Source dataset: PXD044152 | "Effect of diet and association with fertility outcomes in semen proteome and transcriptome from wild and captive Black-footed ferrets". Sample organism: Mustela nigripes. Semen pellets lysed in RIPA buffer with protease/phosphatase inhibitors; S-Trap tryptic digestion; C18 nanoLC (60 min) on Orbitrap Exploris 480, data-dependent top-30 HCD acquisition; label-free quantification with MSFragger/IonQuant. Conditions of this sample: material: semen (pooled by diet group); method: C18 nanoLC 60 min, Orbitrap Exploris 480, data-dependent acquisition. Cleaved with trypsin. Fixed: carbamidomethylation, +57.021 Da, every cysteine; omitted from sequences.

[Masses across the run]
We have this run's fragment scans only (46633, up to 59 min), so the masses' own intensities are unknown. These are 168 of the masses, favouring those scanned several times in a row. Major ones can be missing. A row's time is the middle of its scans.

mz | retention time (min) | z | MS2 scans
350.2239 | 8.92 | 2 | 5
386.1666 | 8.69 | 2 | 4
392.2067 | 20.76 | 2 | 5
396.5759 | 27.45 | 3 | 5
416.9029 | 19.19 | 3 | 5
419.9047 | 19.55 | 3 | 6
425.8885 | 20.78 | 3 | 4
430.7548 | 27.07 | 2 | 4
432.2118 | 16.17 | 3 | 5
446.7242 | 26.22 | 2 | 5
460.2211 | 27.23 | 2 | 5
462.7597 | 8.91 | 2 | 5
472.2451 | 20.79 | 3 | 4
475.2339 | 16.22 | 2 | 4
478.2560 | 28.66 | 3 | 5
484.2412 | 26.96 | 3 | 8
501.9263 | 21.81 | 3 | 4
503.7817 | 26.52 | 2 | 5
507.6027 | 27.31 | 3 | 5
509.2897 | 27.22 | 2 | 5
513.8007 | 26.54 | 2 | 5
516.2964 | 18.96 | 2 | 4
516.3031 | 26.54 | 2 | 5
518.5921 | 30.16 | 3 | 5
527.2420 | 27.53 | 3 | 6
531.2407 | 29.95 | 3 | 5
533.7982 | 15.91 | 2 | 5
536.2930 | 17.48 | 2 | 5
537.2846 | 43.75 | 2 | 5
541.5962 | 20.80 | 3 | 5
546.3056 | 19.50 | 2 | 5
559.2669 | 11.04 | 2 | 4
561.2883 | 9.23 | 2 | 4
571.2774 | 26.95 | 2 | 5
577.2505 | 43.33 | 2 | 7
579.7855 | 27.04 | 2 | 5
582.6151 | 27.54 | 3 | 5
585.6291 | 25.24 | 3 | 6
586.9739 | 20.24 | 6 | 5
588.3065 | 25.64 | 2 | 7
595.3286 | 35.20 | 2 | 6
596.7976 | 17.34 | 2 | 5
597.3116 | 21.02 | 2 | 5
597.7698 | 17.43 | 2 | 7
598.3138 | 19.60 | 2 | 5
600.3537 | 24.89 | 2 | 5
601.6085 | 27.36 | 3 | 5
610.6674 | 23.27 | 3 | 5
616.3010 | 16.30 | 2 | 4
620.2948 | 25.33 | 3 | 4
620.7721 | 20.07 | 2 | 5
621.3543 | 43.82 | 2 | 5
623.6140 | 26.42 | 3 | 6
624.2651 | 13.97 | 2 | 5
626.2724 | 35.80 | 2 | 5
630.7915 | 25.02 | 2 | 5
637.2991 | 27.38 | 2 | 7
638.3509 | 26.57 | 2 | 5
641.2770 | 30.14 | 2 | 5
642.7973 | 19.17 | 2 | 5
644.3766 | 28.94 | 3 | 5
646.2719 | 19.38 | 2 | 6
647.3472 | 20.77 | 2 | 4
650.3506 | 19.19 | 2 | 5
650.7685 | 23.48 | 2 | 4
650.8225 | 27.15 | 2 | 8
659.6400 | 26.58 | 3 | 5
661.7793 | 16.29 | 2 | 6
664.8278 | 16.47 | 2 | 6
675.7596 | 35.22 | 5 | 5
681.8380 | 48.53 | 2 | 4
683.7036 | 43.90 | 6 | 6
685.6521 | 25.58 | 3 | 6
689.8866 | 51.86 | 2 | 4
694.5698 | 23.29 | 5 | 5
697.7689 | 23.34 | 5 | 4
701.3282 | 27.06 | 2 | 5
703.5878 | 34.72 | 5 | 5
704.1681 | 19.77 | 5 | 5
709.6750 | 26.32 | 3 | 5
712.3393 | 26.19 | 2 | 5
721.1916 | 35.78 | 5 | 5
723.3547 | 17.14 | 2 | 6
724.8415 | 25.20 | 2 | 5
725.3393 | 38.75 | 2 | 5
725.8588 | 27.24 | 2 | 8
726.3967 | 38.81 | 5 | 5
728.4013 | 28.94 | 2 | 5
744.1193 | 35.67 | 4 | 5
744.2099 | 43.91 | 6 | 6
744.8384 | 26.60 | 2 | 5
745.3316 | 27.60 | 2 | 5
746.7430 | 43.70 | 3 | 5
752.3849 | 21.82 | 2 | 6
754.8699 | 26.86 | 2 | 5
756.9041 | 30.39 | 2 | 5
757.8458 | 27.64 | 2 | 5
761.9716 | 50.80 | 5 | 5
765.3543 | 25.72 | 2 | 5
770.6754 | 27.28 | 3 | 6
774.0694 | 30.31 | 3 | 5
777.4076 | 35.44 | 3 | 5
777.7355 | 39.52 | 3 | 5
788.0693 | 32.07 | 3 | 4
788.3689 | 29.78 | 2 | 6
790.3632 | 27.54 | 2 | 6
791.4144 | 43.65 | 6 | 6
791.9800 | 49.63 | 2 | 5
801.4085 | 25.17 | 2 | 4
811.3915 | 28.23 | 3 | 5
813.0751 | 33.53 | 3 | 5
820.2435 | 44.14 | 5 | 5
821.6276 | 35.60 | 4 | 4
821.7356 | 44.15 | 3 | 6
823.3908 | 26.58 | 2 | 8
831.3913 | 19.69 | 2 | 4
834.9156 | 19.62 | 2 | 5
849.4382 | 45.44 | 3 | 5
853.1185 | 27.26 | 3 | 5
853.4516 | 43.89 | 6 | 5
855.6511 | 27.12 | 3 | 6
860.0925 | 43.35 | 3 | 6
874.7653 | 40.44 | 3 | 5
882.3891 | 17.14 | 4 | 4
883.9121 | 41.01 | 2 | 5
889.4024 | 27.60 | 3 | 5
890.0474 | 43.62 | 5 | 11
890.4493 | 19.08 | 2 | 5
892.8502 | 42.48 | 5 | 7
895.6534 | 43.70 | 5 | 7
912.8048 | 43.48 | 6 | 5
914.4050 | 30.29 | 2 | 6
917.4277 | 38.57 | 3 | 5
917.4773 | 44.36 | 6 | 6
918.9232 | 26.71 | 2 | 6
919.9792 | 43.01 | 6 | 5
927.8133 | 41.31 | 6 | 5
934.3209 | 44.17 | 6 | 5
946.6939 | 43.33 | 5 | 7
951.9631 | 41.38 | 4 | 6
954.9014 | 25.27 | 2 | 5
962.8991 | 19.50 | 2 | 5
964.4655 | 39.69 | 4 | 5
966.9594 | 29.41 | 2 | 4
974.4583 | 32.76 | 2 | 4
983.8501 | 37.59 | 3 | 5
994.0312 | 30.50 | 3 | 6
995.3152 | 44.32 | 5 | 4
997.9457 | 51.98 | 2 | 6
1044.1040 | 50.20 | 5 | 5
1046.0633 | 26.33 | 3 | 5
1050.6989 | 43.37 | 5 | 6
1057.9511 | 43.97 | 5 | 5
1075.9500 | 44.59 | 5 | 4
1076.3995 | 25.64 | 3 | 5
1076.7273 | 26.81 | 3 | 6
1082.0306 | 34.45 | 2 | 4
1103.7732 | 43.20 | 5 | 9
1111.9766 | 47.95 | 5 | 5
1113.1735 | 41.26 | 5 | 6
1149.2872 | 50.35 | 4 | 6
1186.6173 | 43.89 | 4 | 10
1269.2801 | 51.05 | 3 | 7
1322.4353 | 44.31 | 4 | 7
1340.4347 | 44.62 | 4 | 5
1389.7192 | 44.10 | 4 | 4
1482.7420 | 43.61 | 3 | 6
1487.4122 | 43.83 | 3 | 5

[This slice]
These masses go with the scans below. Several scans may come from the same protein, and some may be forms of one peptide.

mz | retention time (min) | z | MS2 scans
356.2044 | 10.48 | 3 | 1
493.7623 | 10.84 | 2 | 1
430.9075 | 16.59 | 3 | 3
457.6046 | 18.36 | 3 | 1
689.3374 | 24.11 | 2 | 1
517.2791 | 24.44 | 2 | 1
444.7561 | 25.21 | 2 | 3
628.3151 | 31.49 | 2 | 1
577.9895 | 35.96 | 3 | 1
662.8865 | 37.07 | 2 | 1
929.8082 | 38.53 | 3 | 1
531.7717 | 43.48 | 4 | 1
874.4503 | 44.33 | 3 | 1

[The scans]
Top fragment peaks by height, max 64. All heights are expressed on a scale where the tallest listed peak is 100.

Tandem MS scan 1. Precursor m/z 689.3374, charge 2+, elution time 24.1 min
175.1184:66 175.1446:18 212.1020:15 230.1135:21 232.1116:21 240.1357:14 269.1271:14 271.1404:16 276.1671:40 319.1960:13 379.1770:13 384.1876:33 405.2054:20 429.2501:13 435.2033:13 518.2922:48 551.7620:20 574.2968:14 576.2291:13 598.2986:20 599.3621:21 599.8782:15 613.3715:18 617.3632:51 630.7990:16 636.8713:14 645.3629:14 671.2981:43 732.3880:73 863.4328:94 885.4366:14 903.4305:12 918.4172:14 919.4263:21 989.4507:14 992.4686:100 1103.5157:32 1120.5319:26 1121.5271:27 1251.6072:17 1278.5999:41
Peptide matches:
- VGTQEMDVLETR 99%
Source protein: Protein FAM71E2 isoform X1 (FAM71E2, A0A8U0UZ66, Mustela putorius)
Fragment assignments:
175.1184 66 y(1)
175.1446 18 none
212.1020 15 TQ-H2O internal
230.1135 21 TQ internal
232.1116 21 none
240.1357 14 b(3)-H2O
269.1271 14 none
271.1404 16 none
276.1671 40 y(2)
319.1960 13 none
379.1770 13 none
384.1876 33 none
405.2054 20 y(3)
429.2501 13 none
435.2033 13 none
518.2922 48 y(4)
551.7620 20 y(9)-H2O²⁺
574.2968 14 none
576.2291 13 none
598.2986 20 none
599.3621 21 none
599.8782 15 none
613.3715 18 none
617.3632 51 y(5)
630.7990 16 y(11)-H2O²⁺
636.8713 14 none
645.3629 14 none
671.2981 43 none
732.3880 73 y(6)
863.4328 94 y(7)
885.4366 14 none
903.4305 12 none
918.4172 14 none
919.4263 21 none
989.4507 14 none
992.4686 100 y(8)
1103.5157 32 y(9)-NH3
1120.5319 26 y(9)
1121.5271 27 y(9) M+1
1251.6072 17 none
1278.5999 41 y(11)

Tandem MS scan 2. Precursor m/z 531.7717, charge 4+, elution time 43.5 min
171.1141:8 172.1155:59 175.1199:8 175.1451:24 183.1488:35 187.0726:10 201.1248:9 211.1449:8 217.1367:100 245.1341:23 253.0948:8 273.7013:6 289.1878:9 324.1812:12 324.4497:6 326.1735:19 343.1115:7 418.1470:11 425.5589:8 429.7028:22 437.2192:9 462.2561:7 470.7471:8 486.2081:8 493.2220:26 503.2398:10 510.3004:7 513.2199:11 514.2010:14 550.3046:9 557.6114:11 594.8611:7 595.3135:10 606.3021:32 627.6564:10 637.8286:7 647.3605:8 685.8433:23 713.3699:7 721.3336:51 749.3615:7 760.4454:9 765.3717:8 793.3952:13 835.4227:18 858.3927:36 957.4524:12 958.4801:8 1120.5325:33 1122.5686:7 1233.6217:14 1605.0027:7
Peptide matches:
- MLPLDLAHLYVHDLSACR 99%
Source protein: Protein FAM71E2 isoform X1 (FAM71E2, A0A8U0UZ66, Mustela putorius)
Fragment assignments:
171.1141 8 none
172.1155 59 none
175.1199 8 y(1)
175.1451 24 none
183.1488 35 LP-CO internal
187.0726 10 none
201.1248 9 LS internal
211.1449 8 LP internal
217.1367 100 a(2)
245.1341 23 b(2)
253.0948 8 HD internal
273.7013 6 none
289.1878 9 none
324.1812 12 b(3)-H2O
324.4497 6 none
326.1735 19 PLD internal
343.1115 7 none
418.1470 11 none
425.5589 8 none
429.7028 22 y(7)²⁺
437.2192 9 DLAH internal
462.2561 7 none
470.7471 8 y(16)⁴⁺
486.2081 8 none
493.2220 26 y(4)
503.2398 10 none
510.3004 7 PLDLA internal
513.2199 11 none
514.2010 14 none
550.3046 9 none
557.6114 11 none
594.8611 7 none
595.3135 10 none
606.3021 32 y(5)
627.6564 10 none
637.8286 7 none
647.3605 8 PLDLAH internal
685.8433 23 y(11)²⁺
713.3699 7 none
721.3336 51 y(6)
749.3615 7 none
760.4454 9 none
765.3717 8 none
793.3952 13 none
835.4227 18 y(14)²⁺
858.3927 36 y(7)
957.4524 12 y(8)
958.4801 8 none
1120.5325 33 y(9)
1122.5686 7 none
1233.6217 14 y(10)
1605.0027 7 none

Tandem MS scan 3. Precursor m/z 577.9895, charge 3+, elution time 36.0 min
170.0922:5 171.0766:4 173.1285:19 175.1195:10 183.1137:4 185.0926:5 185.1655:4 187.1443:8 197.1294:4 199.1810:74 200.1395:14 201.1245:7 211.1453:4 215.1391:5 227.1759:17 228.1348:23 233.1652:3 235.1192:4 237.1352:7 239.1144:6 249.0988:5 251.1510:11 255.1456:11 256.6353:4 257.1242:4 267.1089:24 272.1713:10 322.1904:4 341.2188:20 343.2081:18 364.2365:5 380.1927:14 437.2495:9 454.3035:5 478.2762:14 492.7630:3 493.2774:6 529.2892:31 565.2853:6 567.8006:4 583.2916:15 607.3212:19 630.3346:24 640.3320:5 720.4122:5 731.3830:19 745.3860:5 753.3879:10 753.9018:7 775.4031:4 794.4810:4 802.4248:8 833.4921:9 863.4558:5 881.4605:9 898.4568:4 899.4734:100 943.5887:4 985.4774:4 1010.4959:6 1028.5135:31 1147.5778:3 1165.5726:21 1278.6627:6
Peptide matches:
- LINLLHEPATTWAPR 99%
Source protein: Protein FAM71E2 isoform X1 (FAM71E2, A0A8U0UZ66, Mustela putorius)
Fragment assignments:
170.0922 5 none
171.0766 4 none
173.1285 19 none
175.1195 10 y(1)
183.1137 4 none
185.0926 5 none
185.1655 4 none
187.1443 8 none
197.1294 4 none
199.1810 74 a(2)
200.1395 14 IN-CO internal
201.1245 7 none
211.1453 4 none
215.1391 5 none
227.1759 17 b(2)
228.1348 23 IN internal
233.1652 3 none
235.1192 4 none
237.1352 7 none
239.1144 6 HE-CO internal
249.0988 5 HE-H2O internal
251.1510 11 LH internal
255.1456 11 y(2)-NH3
256.6353 4 y(4)-NH3²⁺
257.1242 4 none
267.1089 24 HE internal
272.1713 10 y(2)
322.1904 4 none
341.2188 20 b(3)
343.2081 18 y(3)
364.2365 5 LLH internal
380.1927 14 LHE internal
437.2495 9 none
454.3035 5 b(4)
478.2762 14 NLLH internal
492.7630 3 none
493.2774 6 LLHE internal
529.2892 31 y(4)
565.2853 6 none
567.8006 4 none
583.2916 15 y(10)²⁺
607.3212 19 none
630.3346 24 y(5)
640.3320 5 none
720.4122 5 none
731.3830 19 y(6)
745.3860 5 none
753.3879 10 y(13)²⁺
753.9018 7 none
775.4031 4 none
794.4810 4 none
802.4248 8 y(7)
833.4921 9 b(7)
863.4558 5 none
881.4605 9 y(8)-H2O
898.4568 4 none
899.4734 100 y(8)
943.5887 4 none
985.4774 4 none
1010.4959 6 y(9)-H2O
1028.5135 31 y(9)
1147.5778 3 y(10)-H2O
1165.5726 21 y(10)
1278.6627 6 y(11)

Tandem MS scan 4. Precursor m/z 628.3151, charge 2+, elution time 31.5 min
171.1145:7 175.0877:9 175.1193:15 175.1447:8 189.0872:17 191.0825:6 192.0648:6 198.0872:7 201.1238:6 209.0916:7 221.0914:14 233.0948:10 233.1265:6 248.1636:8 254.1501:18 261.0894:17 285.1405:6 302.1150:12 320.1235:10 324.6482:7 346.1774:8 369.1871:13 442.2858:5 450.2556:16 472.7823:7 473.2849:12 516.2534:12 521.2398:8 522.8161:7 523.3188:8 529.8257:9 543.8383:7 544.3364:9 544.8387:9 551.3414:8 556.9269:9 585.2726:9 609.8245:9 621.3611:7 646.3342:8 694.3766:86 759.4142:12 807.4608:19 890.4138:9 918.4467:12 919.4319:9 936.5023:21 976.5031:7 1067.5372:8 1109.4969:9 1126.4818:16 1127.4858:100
Peptide matches:
- TSMELPFTTTK 99%
Source protein: Protein FAM71E2 isoform X1 (FAM71E2, A0A8U0UZ66, Mustela putorius)
Fragment assignments:
171.1145 7 none
175.0877 9 none
175.1193 15 none
175.1447 8 none
189.0872 17 b(2)
191.0825 6 none
192.0648 6 none
198.0872 7 none
201.1238 6 none
209.0916 7 none
221.0914 14 none
233.0948 10 none
233.1265 6 none
248.1636 8 y(2)
254.1501 18 none
261.0894 17 none
285.1405 6 none
302.1150 12 b(3)-H2O
320.1235 10 b(3)
324.6482 7 none
346.1774 8 PFT internal
369.1871 13 none
442.2858 5 none
450.2556 16 y(4)
472.7823 7 none
473.2849 12 none
516.2534 12 none
521.2398 8 none
522.8161 7 none
523.3188 8 none
529.8257 9 none
543.8383 7 none
544.3364 9 none
544.8387 9 none
551.3414 8 none
556.9269 9 none
585.2726 9 none
609.8245 9 none
621.3611 7 none
646.3342 8 none
694.3766 86 y(6)
759.4142 12 none
807.4608 19 y(7)
890.4138 9 none
918.4467 12 none
919.4319 9 none
936.5023 21 y(8)
976.5031 7 none
1067.5372 8 y(9)
1109.4969 9 none
1126.4818 16 none
1127.4858 100 none

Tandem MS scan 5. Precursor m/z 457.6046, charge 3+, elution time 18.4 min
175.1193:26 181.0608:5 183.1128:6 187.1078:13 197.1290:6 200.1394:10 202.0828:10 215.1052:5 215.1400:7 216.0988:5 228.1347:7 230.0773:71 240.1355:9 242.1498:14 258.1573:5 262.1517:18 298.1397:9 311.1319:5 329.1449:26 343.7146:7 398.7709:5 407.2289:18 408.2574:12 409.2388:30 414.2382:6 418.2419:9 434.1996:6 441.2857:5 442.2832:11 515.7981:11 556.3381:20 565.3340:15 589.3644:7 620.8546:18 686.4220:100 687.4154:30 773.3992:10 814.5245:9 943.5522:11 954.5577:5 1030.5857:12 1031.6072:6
Peptide matches:
- IQVSEKPSITIR 99%
Source protein: Protein FAM71E2 isoform X1 (FAM71E2, A0A8U0UZ66, Mustela putorius)
Fragment assignments:
175.1193 26 y(1)
181.0608 5 none
183.1128 6 none
187.1078 13 VS internal
197.1290 6 IT-H2O internal
200.1394 10 QV-CO internal
202.0828 10 none
215.1052 5 none
215.1400 7 IT internal
216.0988 5 none
228.1347 7 QV internal
230.0773 71 none
240.1355 9 none
242.1498 14 b(2)
258.1573 5 none
262.1517 18 none
298.1397 9 none
311.1319 5 none
329.1449 26 none
343.7146 7 y(6)²⁺
398.7709 5 none
407.2289 18 none
408.2574 12 none
409.2388 30 none
414.2382 6 none
418.2419 9 none
434.1996 6 none
441.2857 5 none
442.2832 11 none
515.7981 11 y(9)²⁺
556.3381 20 y(10)-H2O²⁺
565.3340 15 y(10)²⁺
589.3644 7 y(5)
620.8546 18 y(11)-NH3²⁺
686.4220 100 y(6)
687.4154 30 none
773.3992 10 none
814.5245 9 y(7)
943.5522 11 y(8)
954.5577 5 none
1030.5857 12 y(9)
1031.6072 6 none

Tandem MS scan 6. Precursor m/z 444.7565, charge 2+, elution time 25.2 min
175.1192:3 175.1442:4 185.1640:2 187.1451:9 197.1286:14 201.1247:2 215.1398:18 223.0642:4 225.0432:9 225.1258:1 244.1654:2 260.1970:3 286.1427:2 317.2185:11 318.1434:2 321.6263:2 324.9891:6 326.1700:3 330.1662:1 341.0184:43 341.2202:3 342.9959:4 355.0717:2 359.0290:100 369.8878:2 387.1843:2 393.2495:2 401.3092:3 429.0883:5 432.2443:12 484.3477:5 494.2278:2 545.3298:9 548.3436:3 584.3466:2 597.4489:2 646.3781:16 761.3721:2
Peptide matches:
- EITLDGLK 99%
Source protein: Protein FAM71E2 isoform X1 (FAM71E2, A0A8U0UZ66, Mustela putorius)
Fragment assignments:
175.1192 3 none
175.1442 4 none
185.1640 2 none
187.1451 9 none
197.1286 14 none
201.1247 2 none
215.1398 18 a(2)
223.0642 4 none
225.0432 9 none
225.1258 1 b(2)-H2O
244.1654 2 none
260.1970 3 y(2)
286.1427 2 none
317.2185 11 y(3)
318.1434 2 none
321.6263 2 none
324.9891 6 none
326.1700 3 b(3)-H2O
330.1662 1 TLD internal
341.0184 43 none
341.2202 3 none
342.9959 4 none
355.0717 2 none
359.0290 100 none
369.8878 2 none
387.1843 2 none
393.2495 2 none
401.3092 3 none
429.0883 5 none
432.2443 12 y(4)
484.3477 5 none
494.2278 2 none
545.3298 9 y(5)
548.3436 3 none
584.3466 2 none
597.4489 2 none
646.3781 16 y(6)
761.3721 2 none

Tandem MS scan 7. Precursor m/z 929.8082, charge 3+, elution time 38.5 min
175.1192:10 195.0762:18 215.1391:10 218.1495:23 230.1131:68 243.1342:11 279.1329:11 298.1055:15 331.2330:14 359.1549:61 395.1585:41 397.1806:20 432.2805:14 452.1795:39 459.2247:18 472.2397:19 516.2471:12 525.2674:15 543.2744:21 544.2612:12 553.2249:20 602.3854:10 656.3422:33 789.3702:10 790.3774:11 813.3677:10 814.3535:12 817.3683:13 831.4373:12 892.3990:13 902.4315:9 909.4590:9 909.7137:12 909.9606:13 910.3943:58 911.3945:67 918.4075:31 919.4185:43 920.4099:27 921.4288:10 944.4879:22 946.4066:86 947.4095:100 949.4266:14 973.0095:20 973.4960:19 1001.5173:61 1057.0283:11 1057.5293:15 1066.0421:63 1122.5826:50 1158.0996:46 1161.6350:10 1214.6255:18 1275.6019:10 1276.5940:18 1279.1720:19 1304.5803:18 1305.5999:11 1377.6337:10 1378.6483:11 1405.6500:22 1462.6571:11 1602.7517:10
Peptide matches:
- TQELAIEGGPEEQSRPFSVEGLTLAK with an M+1 precursor 99%
Source protein: Protein FAM71E2 isoform X1 (FAM71E2, A0A8U0UZ66, Mustela putorius)
Fragment assignments:
175.1192 10 none
195.0762 18 none
215.1391 10 none
218.1495 23 y(2)
230.1131 68 b(2)
243.1342 11 none
279.1329 11 none
298.1055 15 none
331.2330 14 y(3)
359.1549 61 b(3)
395.1585 41 none
397.1806 20 none
432.2805 14 y(4)
452.1795 39 none
459.2247 18 none
472.2397 19 b(4)
516.2471 12 none
525.2674 15 b(5)-H2O
543.2744 21 b(5)
544.2612 12 none
553.2249 20 none
602.3854 10 y(6)
656.3422 33 none
789.3702 10 none
790.3774 11 none
813.3677 10 none
814.3535 12 none
817.3683 13 none
831.4373 12 y(15)²⁺
892.3990 13 none
902.4315 9 none
909.4590 9 none
909.7137 12 none
909.9606 13 none
910.3943 58 none
911.3945 67 none
918.4075 31 none
919.4185 43 none
920.4099 27 none
921.4288 10 none
944.4879 22 y(17)²⁺
946.4066 86 none
947.4095 100 none
949.4266 14 none
973.0095 20 y(18)²⁺
973.4960 19 none
1001.5173 61 y(19)²⁺
1057.0283 11 y(20)-H2O²⁺
1057.5293 15 y(20)-NH3²⁺
1066.0421 63 y(20)²⁺
1122.5826 50 y(21)²⁺
1158.0996 46 y(22)²⁺
1161.6350 10 y(11)
1214.6255 18 y(23)²⁺
1275.6019 10 none
1276.5940 18 none
1279.1720 19 y(24)²⁺
1304.5803 18 none
1305.5999 11 none
1377.6337 10 none
1378.6483 11 none
1405.6500 22 none
1462.6571 11 none
1602.7517 10 none

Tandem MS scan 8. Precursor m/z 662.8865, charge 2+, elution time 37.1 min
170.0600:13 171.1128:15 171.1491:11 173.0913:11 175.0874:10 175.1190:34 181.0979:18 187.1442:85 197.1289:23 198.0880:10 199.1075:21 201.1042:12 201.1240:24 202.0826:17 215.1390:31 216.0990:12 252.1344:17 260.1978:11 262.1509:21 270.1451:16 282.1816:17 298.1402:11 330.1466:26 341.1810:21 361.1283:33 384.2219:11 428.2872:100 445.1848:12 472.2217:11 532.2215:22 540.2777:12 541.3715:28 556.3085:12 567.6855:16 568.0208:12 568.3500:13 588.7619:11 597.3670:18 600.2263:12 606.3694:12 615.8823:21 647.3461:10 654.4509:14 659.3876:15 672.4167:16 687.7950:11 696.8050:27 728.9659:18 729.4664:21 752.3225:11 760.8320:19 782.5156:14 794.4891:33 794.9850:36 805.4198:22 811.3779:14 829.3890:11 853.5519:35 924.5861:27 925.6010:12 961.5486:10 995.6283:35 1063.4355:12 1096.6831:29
Peptide matches:
- MPTAAAQILPALK 99%
Source protein: Transcobalamin 1 (TCN1, M3YSZ1, Mustela putorius)
Fragment assignments:
170.0600 13 none
171.1128 15 none
171.1491 11 none
173.0913 11 none
175.0874 10 none
175.1190 34 none
181.0979 18 none
187.1442 85 none
197.1289 23 none
198.0880 10 none
199.1075 21 none
201.1042 12 a(2)
201.1240 24 none
202.0826 17 none
215.1390 31 none
216.0990 12 none
252.1344 17 PTA-H2O internal
260.1978 11 y(2)
262.1509 21 none
270.1451 16 PTA internal
282.1816 17 LPA internal
298.1402 11 none
330.1466 26 b(3)
341.1810 21 PTAA internal
361.1283 33 none
384.2219 11 AAQI internal
428.2872 100 y(4)
445.1848 12 none
472.2217 11 b(5)
532.2215 22 none
540.2777 12 PTAAAQ internal
541.3715 28 y(5)
556.3085 12 none
567.6855 16 none
568.0208 12 none
568.3500 13 none
588.7619 11 none
597.3670 18 y(12)²⁺
600.2263 12 none
606.3694 12 none
615.8823 21 none
647.3461 10 none
654.4509 14 y(6)
659.3876 15 none
672.4167 16 none
687.7950 11 none
696.8050 27 none
728.9659 18 none
729.4664 21 none
752.3225 11 none
760.8320 19 none
782.5156 14 y(7)
794.4891 33 none
794.9850 36 none
805.4198 22 none
811.3779 14 none
829.3890 11 none
853.5519 35 y(8)
924.5861 27 y(9)
925.6010 12 none
961.5486 10 none
995.6283 35 y(10)
1063.4355 12 none
1096.6831 29 y(11)

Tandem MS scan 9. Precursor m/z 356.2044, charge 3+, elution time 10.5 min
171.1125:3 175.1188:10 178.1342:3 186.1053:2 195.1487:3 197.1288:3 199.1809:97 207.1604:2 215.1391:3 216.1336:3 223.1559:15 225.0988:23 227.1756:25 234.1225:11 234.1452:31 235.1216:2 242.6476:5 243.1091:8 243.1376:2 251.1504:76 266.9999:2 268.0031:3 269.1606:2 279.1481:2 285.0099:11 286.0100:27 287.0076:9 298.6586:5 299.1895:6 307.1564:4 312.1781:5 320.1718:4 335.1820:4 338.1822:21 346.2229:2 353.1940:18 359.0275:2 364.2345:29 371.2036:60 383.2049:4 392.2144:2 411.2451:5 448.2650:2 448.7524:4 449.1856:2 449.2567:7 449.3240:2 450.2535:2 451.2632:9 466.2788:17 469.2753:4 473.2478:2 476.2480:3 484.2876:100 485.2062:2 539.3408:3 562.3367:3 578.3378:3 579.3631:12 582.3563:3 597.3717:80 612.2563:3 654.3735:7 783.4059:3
Peptide matches:
- GLLEDKVHR 90%
Source protein: Protein FAM71E2 isoform X1 (FAM71E2, A0A8U0UZ66, Mustela putorius)
Fragment assignments:
171.1125 3 b(2)
175.1188 10 y(1)
178.1342 3 none
186.1053 2 none
195.1487 3 none
197.1288 3 none
199.1809 97 none
207.1604 2 none
215.1391 3 none
216.1336 3 none
223.1559 15 none
225.0988 23 none
227.1756 25 none
234.1225 11 none
234.1452 31 none
235.1216 2 none
242.6476 5 none
243.1091 8 none
243.1376 2 none
251.1504 76 none
266.9999 2 none
268.0031 3 none
269.1606 2 none
279.1481 2 none
285.0099 11 none
286.0100 27 none
287.0076 9 none
298.6586 5 none
299.1895 6 none
307.1564 4 none
312.1781 5 y(2)
320.1718 4 b(6)-NH3²⁺
335.1820 4 none
338.1822 21 none
346.2229 2 none
353.1940 18 none
359.0275 2 none
364.2345 29 none
371.2036 60 none
383.2049 4 y(6)-H2O²⁺
392.2144 2 y(6)²⁺
411.2451 5 y(3)
448.2650 2 none
448.7524 4 y(7)²⁺
449.1856 2 none
449.2567 7 none
449.3240 2 none
450.2535 2 none
451.2632 9 none
466.2788 17 none
469.2753 4 none
473.2478 2 none
476.2480 3 none
484.2876 100 none
485.2062 2 none
539.3408 3 y(4)
562.3367 3 none
578.3378 3 none
579.3631 12 none
582.3563 3 none
597.3717 80 none
612.2563 3 none
654.3735 7 y(5)
783.4059 3 y(6)

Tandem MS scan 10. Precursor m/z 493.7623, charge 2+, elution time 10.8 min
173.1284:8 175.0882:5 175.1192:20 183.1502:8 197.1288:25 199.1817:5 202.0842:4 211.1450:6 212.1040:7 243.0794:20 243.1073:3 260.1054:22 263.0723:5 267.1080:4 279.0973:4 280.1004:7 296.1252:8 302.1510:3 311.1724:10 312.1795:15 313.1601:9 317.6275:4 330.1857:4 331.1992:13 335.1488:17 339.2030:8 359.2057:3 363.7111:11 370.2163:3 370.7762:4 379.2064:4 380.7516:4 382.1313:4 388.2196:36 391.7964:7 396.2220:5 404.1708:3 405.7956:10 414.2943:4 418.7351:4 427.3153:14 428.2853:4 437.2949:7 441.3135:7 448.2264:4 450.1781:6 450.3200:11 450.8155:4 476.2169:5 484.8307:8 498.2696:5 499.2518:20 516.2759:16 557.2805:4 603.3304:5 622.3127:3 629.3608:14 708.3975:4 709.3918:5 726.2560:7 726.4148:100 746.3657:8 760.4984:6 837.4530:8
Peptide matches:
- MQPLQGPSK with an M+1 precursor 99%
Source protein: Protein FAM71E2 isoform X1 (FAM71E2, A0A8U0UZ66, Mustela putorius)
Fragment assignments:
173.1284 8 none
175.0882 5 none
175.1192 20 none
183.1502 8 PL-CO internal
197.1288 25 none
199.1817 5 none
202.0842 4 none
211.1450 6 PL internal
212.1040 7 none
243.0794 20 b(2)-NH3
243.1073 3 none
260.1054 22 b(2)
263.0723 5 none
267.1080 4 none
279.0973 4 none
280.1004 7 none
296.1252 8 none
302.1510 3 none
311.1724 10 none
312.1795 15 none
313.1601 9 none
317.6275 4 none
330.1857 4 none
331.1992 13 y(3)
335.1488 17 none
339.2030 8 QPL internal
359.2057 3 none
363.7111 11 y(7)²⁺
370.2163 3 none
370.7762 4 none
379.2064 4 none
380.7516 4 none
382.1313 4 none
388.2196 36 y(4)
391.7964 7 none
396.2220 5 PLQG internal
404.1708 3 none
405.7956 10 none
414.2943 4 none
418.7351 4 y(8)-H2O²⁺
427.3153 14 none
428.2853 4 none
437.2949 7 none
441.3135 7 none
448.2264 4 none
450.1781 6 none
450.3200 11 none
450.8155 4 none
476.2169 5 none
484.8307 8 none
498.2696 5 y(5)-H2O
499.2518 20 y(5)-NH3
516.2759 16 y(5)
557.2805 4 none
603.3304 5 none
622.3127 3 none
629.3608 14 y(6)
708.3975 4 y(7)-H2O
709.3918 5 y(7)-NH3
726.2560 7 none
726.4148 100 y(7)
746.3657 8 none
760.4984 6 none
837.4530 8 y(8)-NH3

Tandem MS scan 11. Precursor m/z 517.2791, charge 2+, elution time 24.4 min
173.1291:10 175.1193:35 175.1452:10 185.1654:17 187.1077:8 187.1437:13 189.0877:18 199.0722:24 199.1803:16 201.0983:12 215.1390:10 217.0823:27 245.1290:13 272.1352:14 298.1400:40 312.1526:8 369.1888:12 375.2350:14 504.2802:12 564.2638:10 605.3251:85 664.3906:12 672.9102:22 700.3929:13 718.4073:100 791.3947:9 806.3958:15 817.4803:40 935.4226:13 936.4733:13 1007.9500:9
Peptide matches:
- DTVLTEISR 99%
Source protein: Transcobalamin 1 (TCN1, M3YSZ1, Mustela putorius)
Fragment assignments:
173.1291 10 none
175.1193 35 y(1)
175.1452 10 none
185.1654 17 none
187.1077 8 none
187.1437 13 LT-CO internal
189.0877 18 a(2)
199.0722 24 b(2)-H2O
199.1803 16 none
201.0983 12 none
215.1390 10 LT internal
217.0823 27 b(2)
245.1290 13 y(2)-NH3
272.1352 14 none
298.1400 40 b(3)-H2O
312.1526 8 none
369.1888 12 none
375.2350 14 y(3)
504.2802 12 y(4)
564.2638 10 none
605.3251 85 y(5)
664.3906 12 none
672.9102 22 none
700.3929 13 y(6)-H2O
718.4073 100 y(6)
791.3947 9 none
806.3958 15 none
817.4803 40 y(7)
935.4226 13 none
936.4733 13 none
1007.9500 9 none

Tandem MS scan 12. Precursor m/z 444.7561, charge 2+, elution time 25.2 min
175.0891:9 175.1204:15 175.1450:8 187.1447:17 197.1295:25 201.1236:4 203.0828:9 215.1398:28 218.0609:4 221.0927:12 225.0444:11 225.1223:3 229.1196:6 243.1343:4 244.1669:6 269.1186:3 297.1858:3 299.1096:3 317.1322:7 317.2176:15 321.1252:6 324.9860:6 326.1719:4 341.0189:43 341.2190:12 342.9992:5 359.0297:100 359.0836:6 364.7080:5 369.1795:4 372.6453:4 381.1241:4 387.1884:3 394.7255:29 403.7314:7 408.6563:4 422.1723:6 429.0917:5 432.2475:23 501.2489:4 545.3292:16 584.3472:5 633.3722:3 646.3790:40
The same precursor as scan 6 and at about the same time. The peaks in common include scan 6's y(3), y(4), y(5) and y(6).
Peptide matches:
- EITLDGLK 98%
Source protein: Protein FAM71E2 isoform X1 (FAM71E2, A0A8U0UZ66, Mustela putorius)
Fragment assignments:
175.0891 9 none
175.1204 15 none
175.1450 8 none
187.1447 17 none
197.1295 25 none
201.1236 4 none
203.0828 9 none
215.1398 28 a(2)
218.0609 4 none
221.0927 12 none
225.0444 11 none
225.1223 3 b(2)-H2O
229.1196 6 none
243.1343 4 b(2)
244.1669 6 none
269.1186 3 none
297.1858 3 none
299.1096 3 none
317.1322 7 none
317.2176 15 y(3)
321.1252 6 none
324.9860 6 none
326.1719 4 b(3)-H2O
341.0189 43 none
341.2190 12 none
342.9992 5 none
359.0297 100 none
359.0836 6 none
364.7080 5 none
369.1795 4 none
372.6453 4 none
381.1241 4 none
387.1884 3 TLDG internal
394.7255 29 none
403.7314 7 none
408.6563 4 none
422.1723 6 none
429.0917 5 none
432.2475 23 y(4)
501.2489 4 none
545.3292 16 y(5)
584.3472 5 none
633.3722 3 none
646.3790 40 y(6)

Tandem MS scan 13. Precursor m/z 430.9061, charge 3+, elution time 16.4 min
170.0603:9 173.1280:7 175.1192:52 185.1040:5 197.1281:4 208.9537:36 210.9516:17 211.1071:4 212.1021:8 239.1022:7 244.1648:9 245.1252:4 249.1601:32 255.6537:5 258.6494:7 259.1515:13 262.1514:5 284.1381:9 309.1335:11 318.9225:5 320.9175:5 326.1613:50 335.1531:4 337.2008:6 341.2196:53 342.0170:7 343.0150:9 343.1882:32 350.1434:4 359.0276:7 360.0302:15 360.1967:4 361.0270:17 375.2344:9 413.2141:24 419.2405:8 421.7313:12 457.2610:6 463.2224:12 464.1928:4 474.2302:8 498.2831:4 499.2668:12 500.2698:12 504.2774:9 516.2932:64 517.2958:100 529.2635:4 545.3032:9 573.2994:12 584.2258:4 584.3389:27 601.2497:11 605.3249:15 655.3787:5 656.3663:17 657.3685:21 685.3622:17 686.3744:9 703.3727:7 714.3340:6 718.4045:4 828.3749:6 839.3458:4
Relative to scan 11, the neutral mass is about 257.15 Da heavier. Shared peaks include that scan's y(1), y(3), y(4), y(5) and y(6). Moved by the same mass: scan 11's b(2) to 474.2302 (b(4) here).
Peptide matches:
- TRDTVLTEISR 90%
Source protein: Transcobalamin 1 (TCN1, M3YSZ1, Mustela putorius)
Fragment assignments:
170.0603 9 none
173.1280 7 none
175.1192 52 y(1)
185.1040 5 none
197.1281 4 none
208.9537 36 none
210.9516 17 none
211.1071 4 none
212.1021 8 none
239.1022 7 none
244.1648 9 none
245.1252 4 y(2)-NH3
249.1601 32 none
255.6537 5 none
258.6494 7 none
259.1515 13 none
262.1514 5 y(2)
284.1381 9 none
309.1335 11 none
318.9225 5 none
320.9175 5 none
326.1613 50 none
335.1531 4 none
337.2008 6 none
341.2196 53 none
342.0170 7 none
343.0150 9 none
343.1882 32 none
350.1434 4 none
359.0276 7 none
360.0302 15 none
360.1967 4 none
361.0270 17 none
375.2344 9 y(3)
413.2141 24 none
419.2405 8 none
421.7313 12 none
457.2610 6 none
463.2224 12 none
464.1928 4 none
474.2302 8 b(4)
498.2831 4 none
499.2668 12 none
500.2698 12 none
504.2774 9 y(4)
516.2932 64 none
517.2958 100 none
529.2635 4 none
545.3032 9 a(5)
573.2994 12 b(5)
584.2258 4 none
584.3389 27 none
601.2497 11 none
605.3249 15 y(5)
655.3787 5 none
656.3663 17 none
657.3685 21 none
685.3622 17 none
686.3744 9 none
703.3727 7 none
714.3340 6 none
718.4045 4 y(6)
828.3749 6 none
839.3458 4 none

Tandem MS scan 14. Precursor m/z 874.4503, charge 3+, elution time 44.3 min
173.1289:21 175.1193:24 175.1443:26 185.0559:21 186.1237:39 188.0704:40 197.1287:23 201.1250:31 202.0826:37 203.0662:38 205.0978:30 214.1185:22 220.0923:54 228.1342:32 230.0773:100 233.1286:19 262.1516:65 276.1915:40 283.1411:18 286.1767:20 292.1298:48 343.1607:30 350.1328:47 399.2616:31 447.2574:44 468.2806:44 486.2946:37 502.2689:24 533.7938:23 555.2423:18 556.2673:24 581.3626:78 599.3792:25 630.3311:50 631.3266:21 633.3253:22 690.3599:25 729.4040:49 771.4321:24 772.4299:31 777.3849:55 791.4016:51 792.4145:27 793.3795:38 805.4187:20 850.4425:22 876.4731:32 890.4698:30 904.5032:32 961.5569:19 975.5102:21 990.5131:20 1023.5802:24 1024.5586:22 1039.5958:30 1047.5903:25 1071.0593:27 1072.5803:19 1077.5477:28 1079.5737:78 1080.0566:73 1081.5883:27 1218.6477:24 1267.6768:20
Peptide matches:
- GEYLPLRPLPMFESNFVQVNNR with an M+1 precursor 99%
Source protein: Protein FAM71E2 isoform X1 (FAM71E2, A0A8U0UZ66, Mustela putorius)
Fragment assignments:
173.1289 21 none
175.1193 24 y(1)
175.1443 26 none
185.0559 21 none
186.1237 39 none
188.0704 40 none
197.1287 23 none
201.1250 31 none
202.0826 37 none
203.0662 38 none
205.0978 30 none
214.1185 22 none
220.0923 54 none
228.1342 32 none
230.0773 100 none
233.1286 19 none
262.1516 65 none
276.1915 40 none
283.1411 18 none
286.1767 20 none
292.1298 48 none
343.1607 30 none
350.1328 47 b(3)
399.2616 31 none
447.2574 44 none
468.2806 44 none
486.2946 37 none
502.2689 24 y(4)
533.7938 23 none
555.2423 18 none
556.2673 24 none
581.3626 78 none
599.3792 25 none
630.3311 50 y(5)
631.3266 21 none
633.3253 22 none
690.3599 25 none
729.4040 49 y(6)
771.4321 24 none
772.4299 31 none
777.3849 55 none
791.4016 51 none
792.4145 27 none
793.3795 38 none
805.4187 20 none
850.4425 22 none
876.4731 32 y(7)
890.4698 30 none
904.5032 32 none
961.5569 19 none
975.5102 21 none
990.5131 20 y(8)
1023.5802 24 none
1024.5586 22 none
1039.5958 30 b(9)
1047.5903 25 none
1071.0593 27 y(18)-NH3²⁺
1072.5803 19 none
1077.5477 28 y(9)
1079.5737 78 y(18)²⁺
1080.0566 73 none
1081.5883 27 none
1218.6477 24 none
1267.6768 20 b(11)

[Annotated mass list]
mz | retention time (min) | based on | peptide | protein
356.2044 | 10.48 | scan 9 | GLLEDKVHR | FAM71E2
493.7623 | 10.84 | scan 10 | MQPLQGPSK with an M+1 precursor | FAM71E2
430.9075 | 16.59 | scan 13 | TRDTVLTEISR | TCN1
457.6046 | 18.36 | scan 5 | IQVSEKPSITIR | FAM71E2
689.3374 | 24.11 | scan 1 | VGTQEMDVLETR | FAM71E2
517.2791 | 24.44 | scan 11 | DTVLTEISR | TCN1
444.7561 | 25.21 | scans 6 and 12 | EITLDGLK | FAM71E2
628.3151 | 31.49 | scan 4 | TSMELPFTTTK | FAM71E2
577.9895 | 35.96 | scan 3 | LINLLHEPATTWAPR | FAM71E2
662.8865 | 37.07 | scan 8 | MPTAAAQILPALK | TCN1
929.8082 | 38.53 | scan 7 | TQELAIEGGPEEQSRPFSVEGLTLAK with an M+1 precursor | FAM71E2
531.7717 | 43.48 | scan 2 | MLPLDLAHLYVHDLSACR | FAM71E2
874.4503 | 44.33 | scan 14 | GEYLPLRPLPMFESNFVQVNNR with an M+1 precursor | FAM71E2

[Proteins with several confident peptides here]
- Scans 1, 2, 3, 4, 5, 6, 7, 9, 10, 12 and 14: 10 peptides of Protein FAM71E2 isoform X1 (FAM71E2, A0A8U0UZ66, Mustela putorius). These scans cover residues 10-18, 33-54, 103-120, 152-166, 266-277, 600-611, 615-625, 638-645, 648-656 and 682-707 of its 1249 residues.
- Scans 8, 11 and 13: 3 peptides of Transcobalamin 1 (TCN1, M3YSZ1, Mustela putorius). These scans cover residues 267-277 and 282-294 of its 434 residues.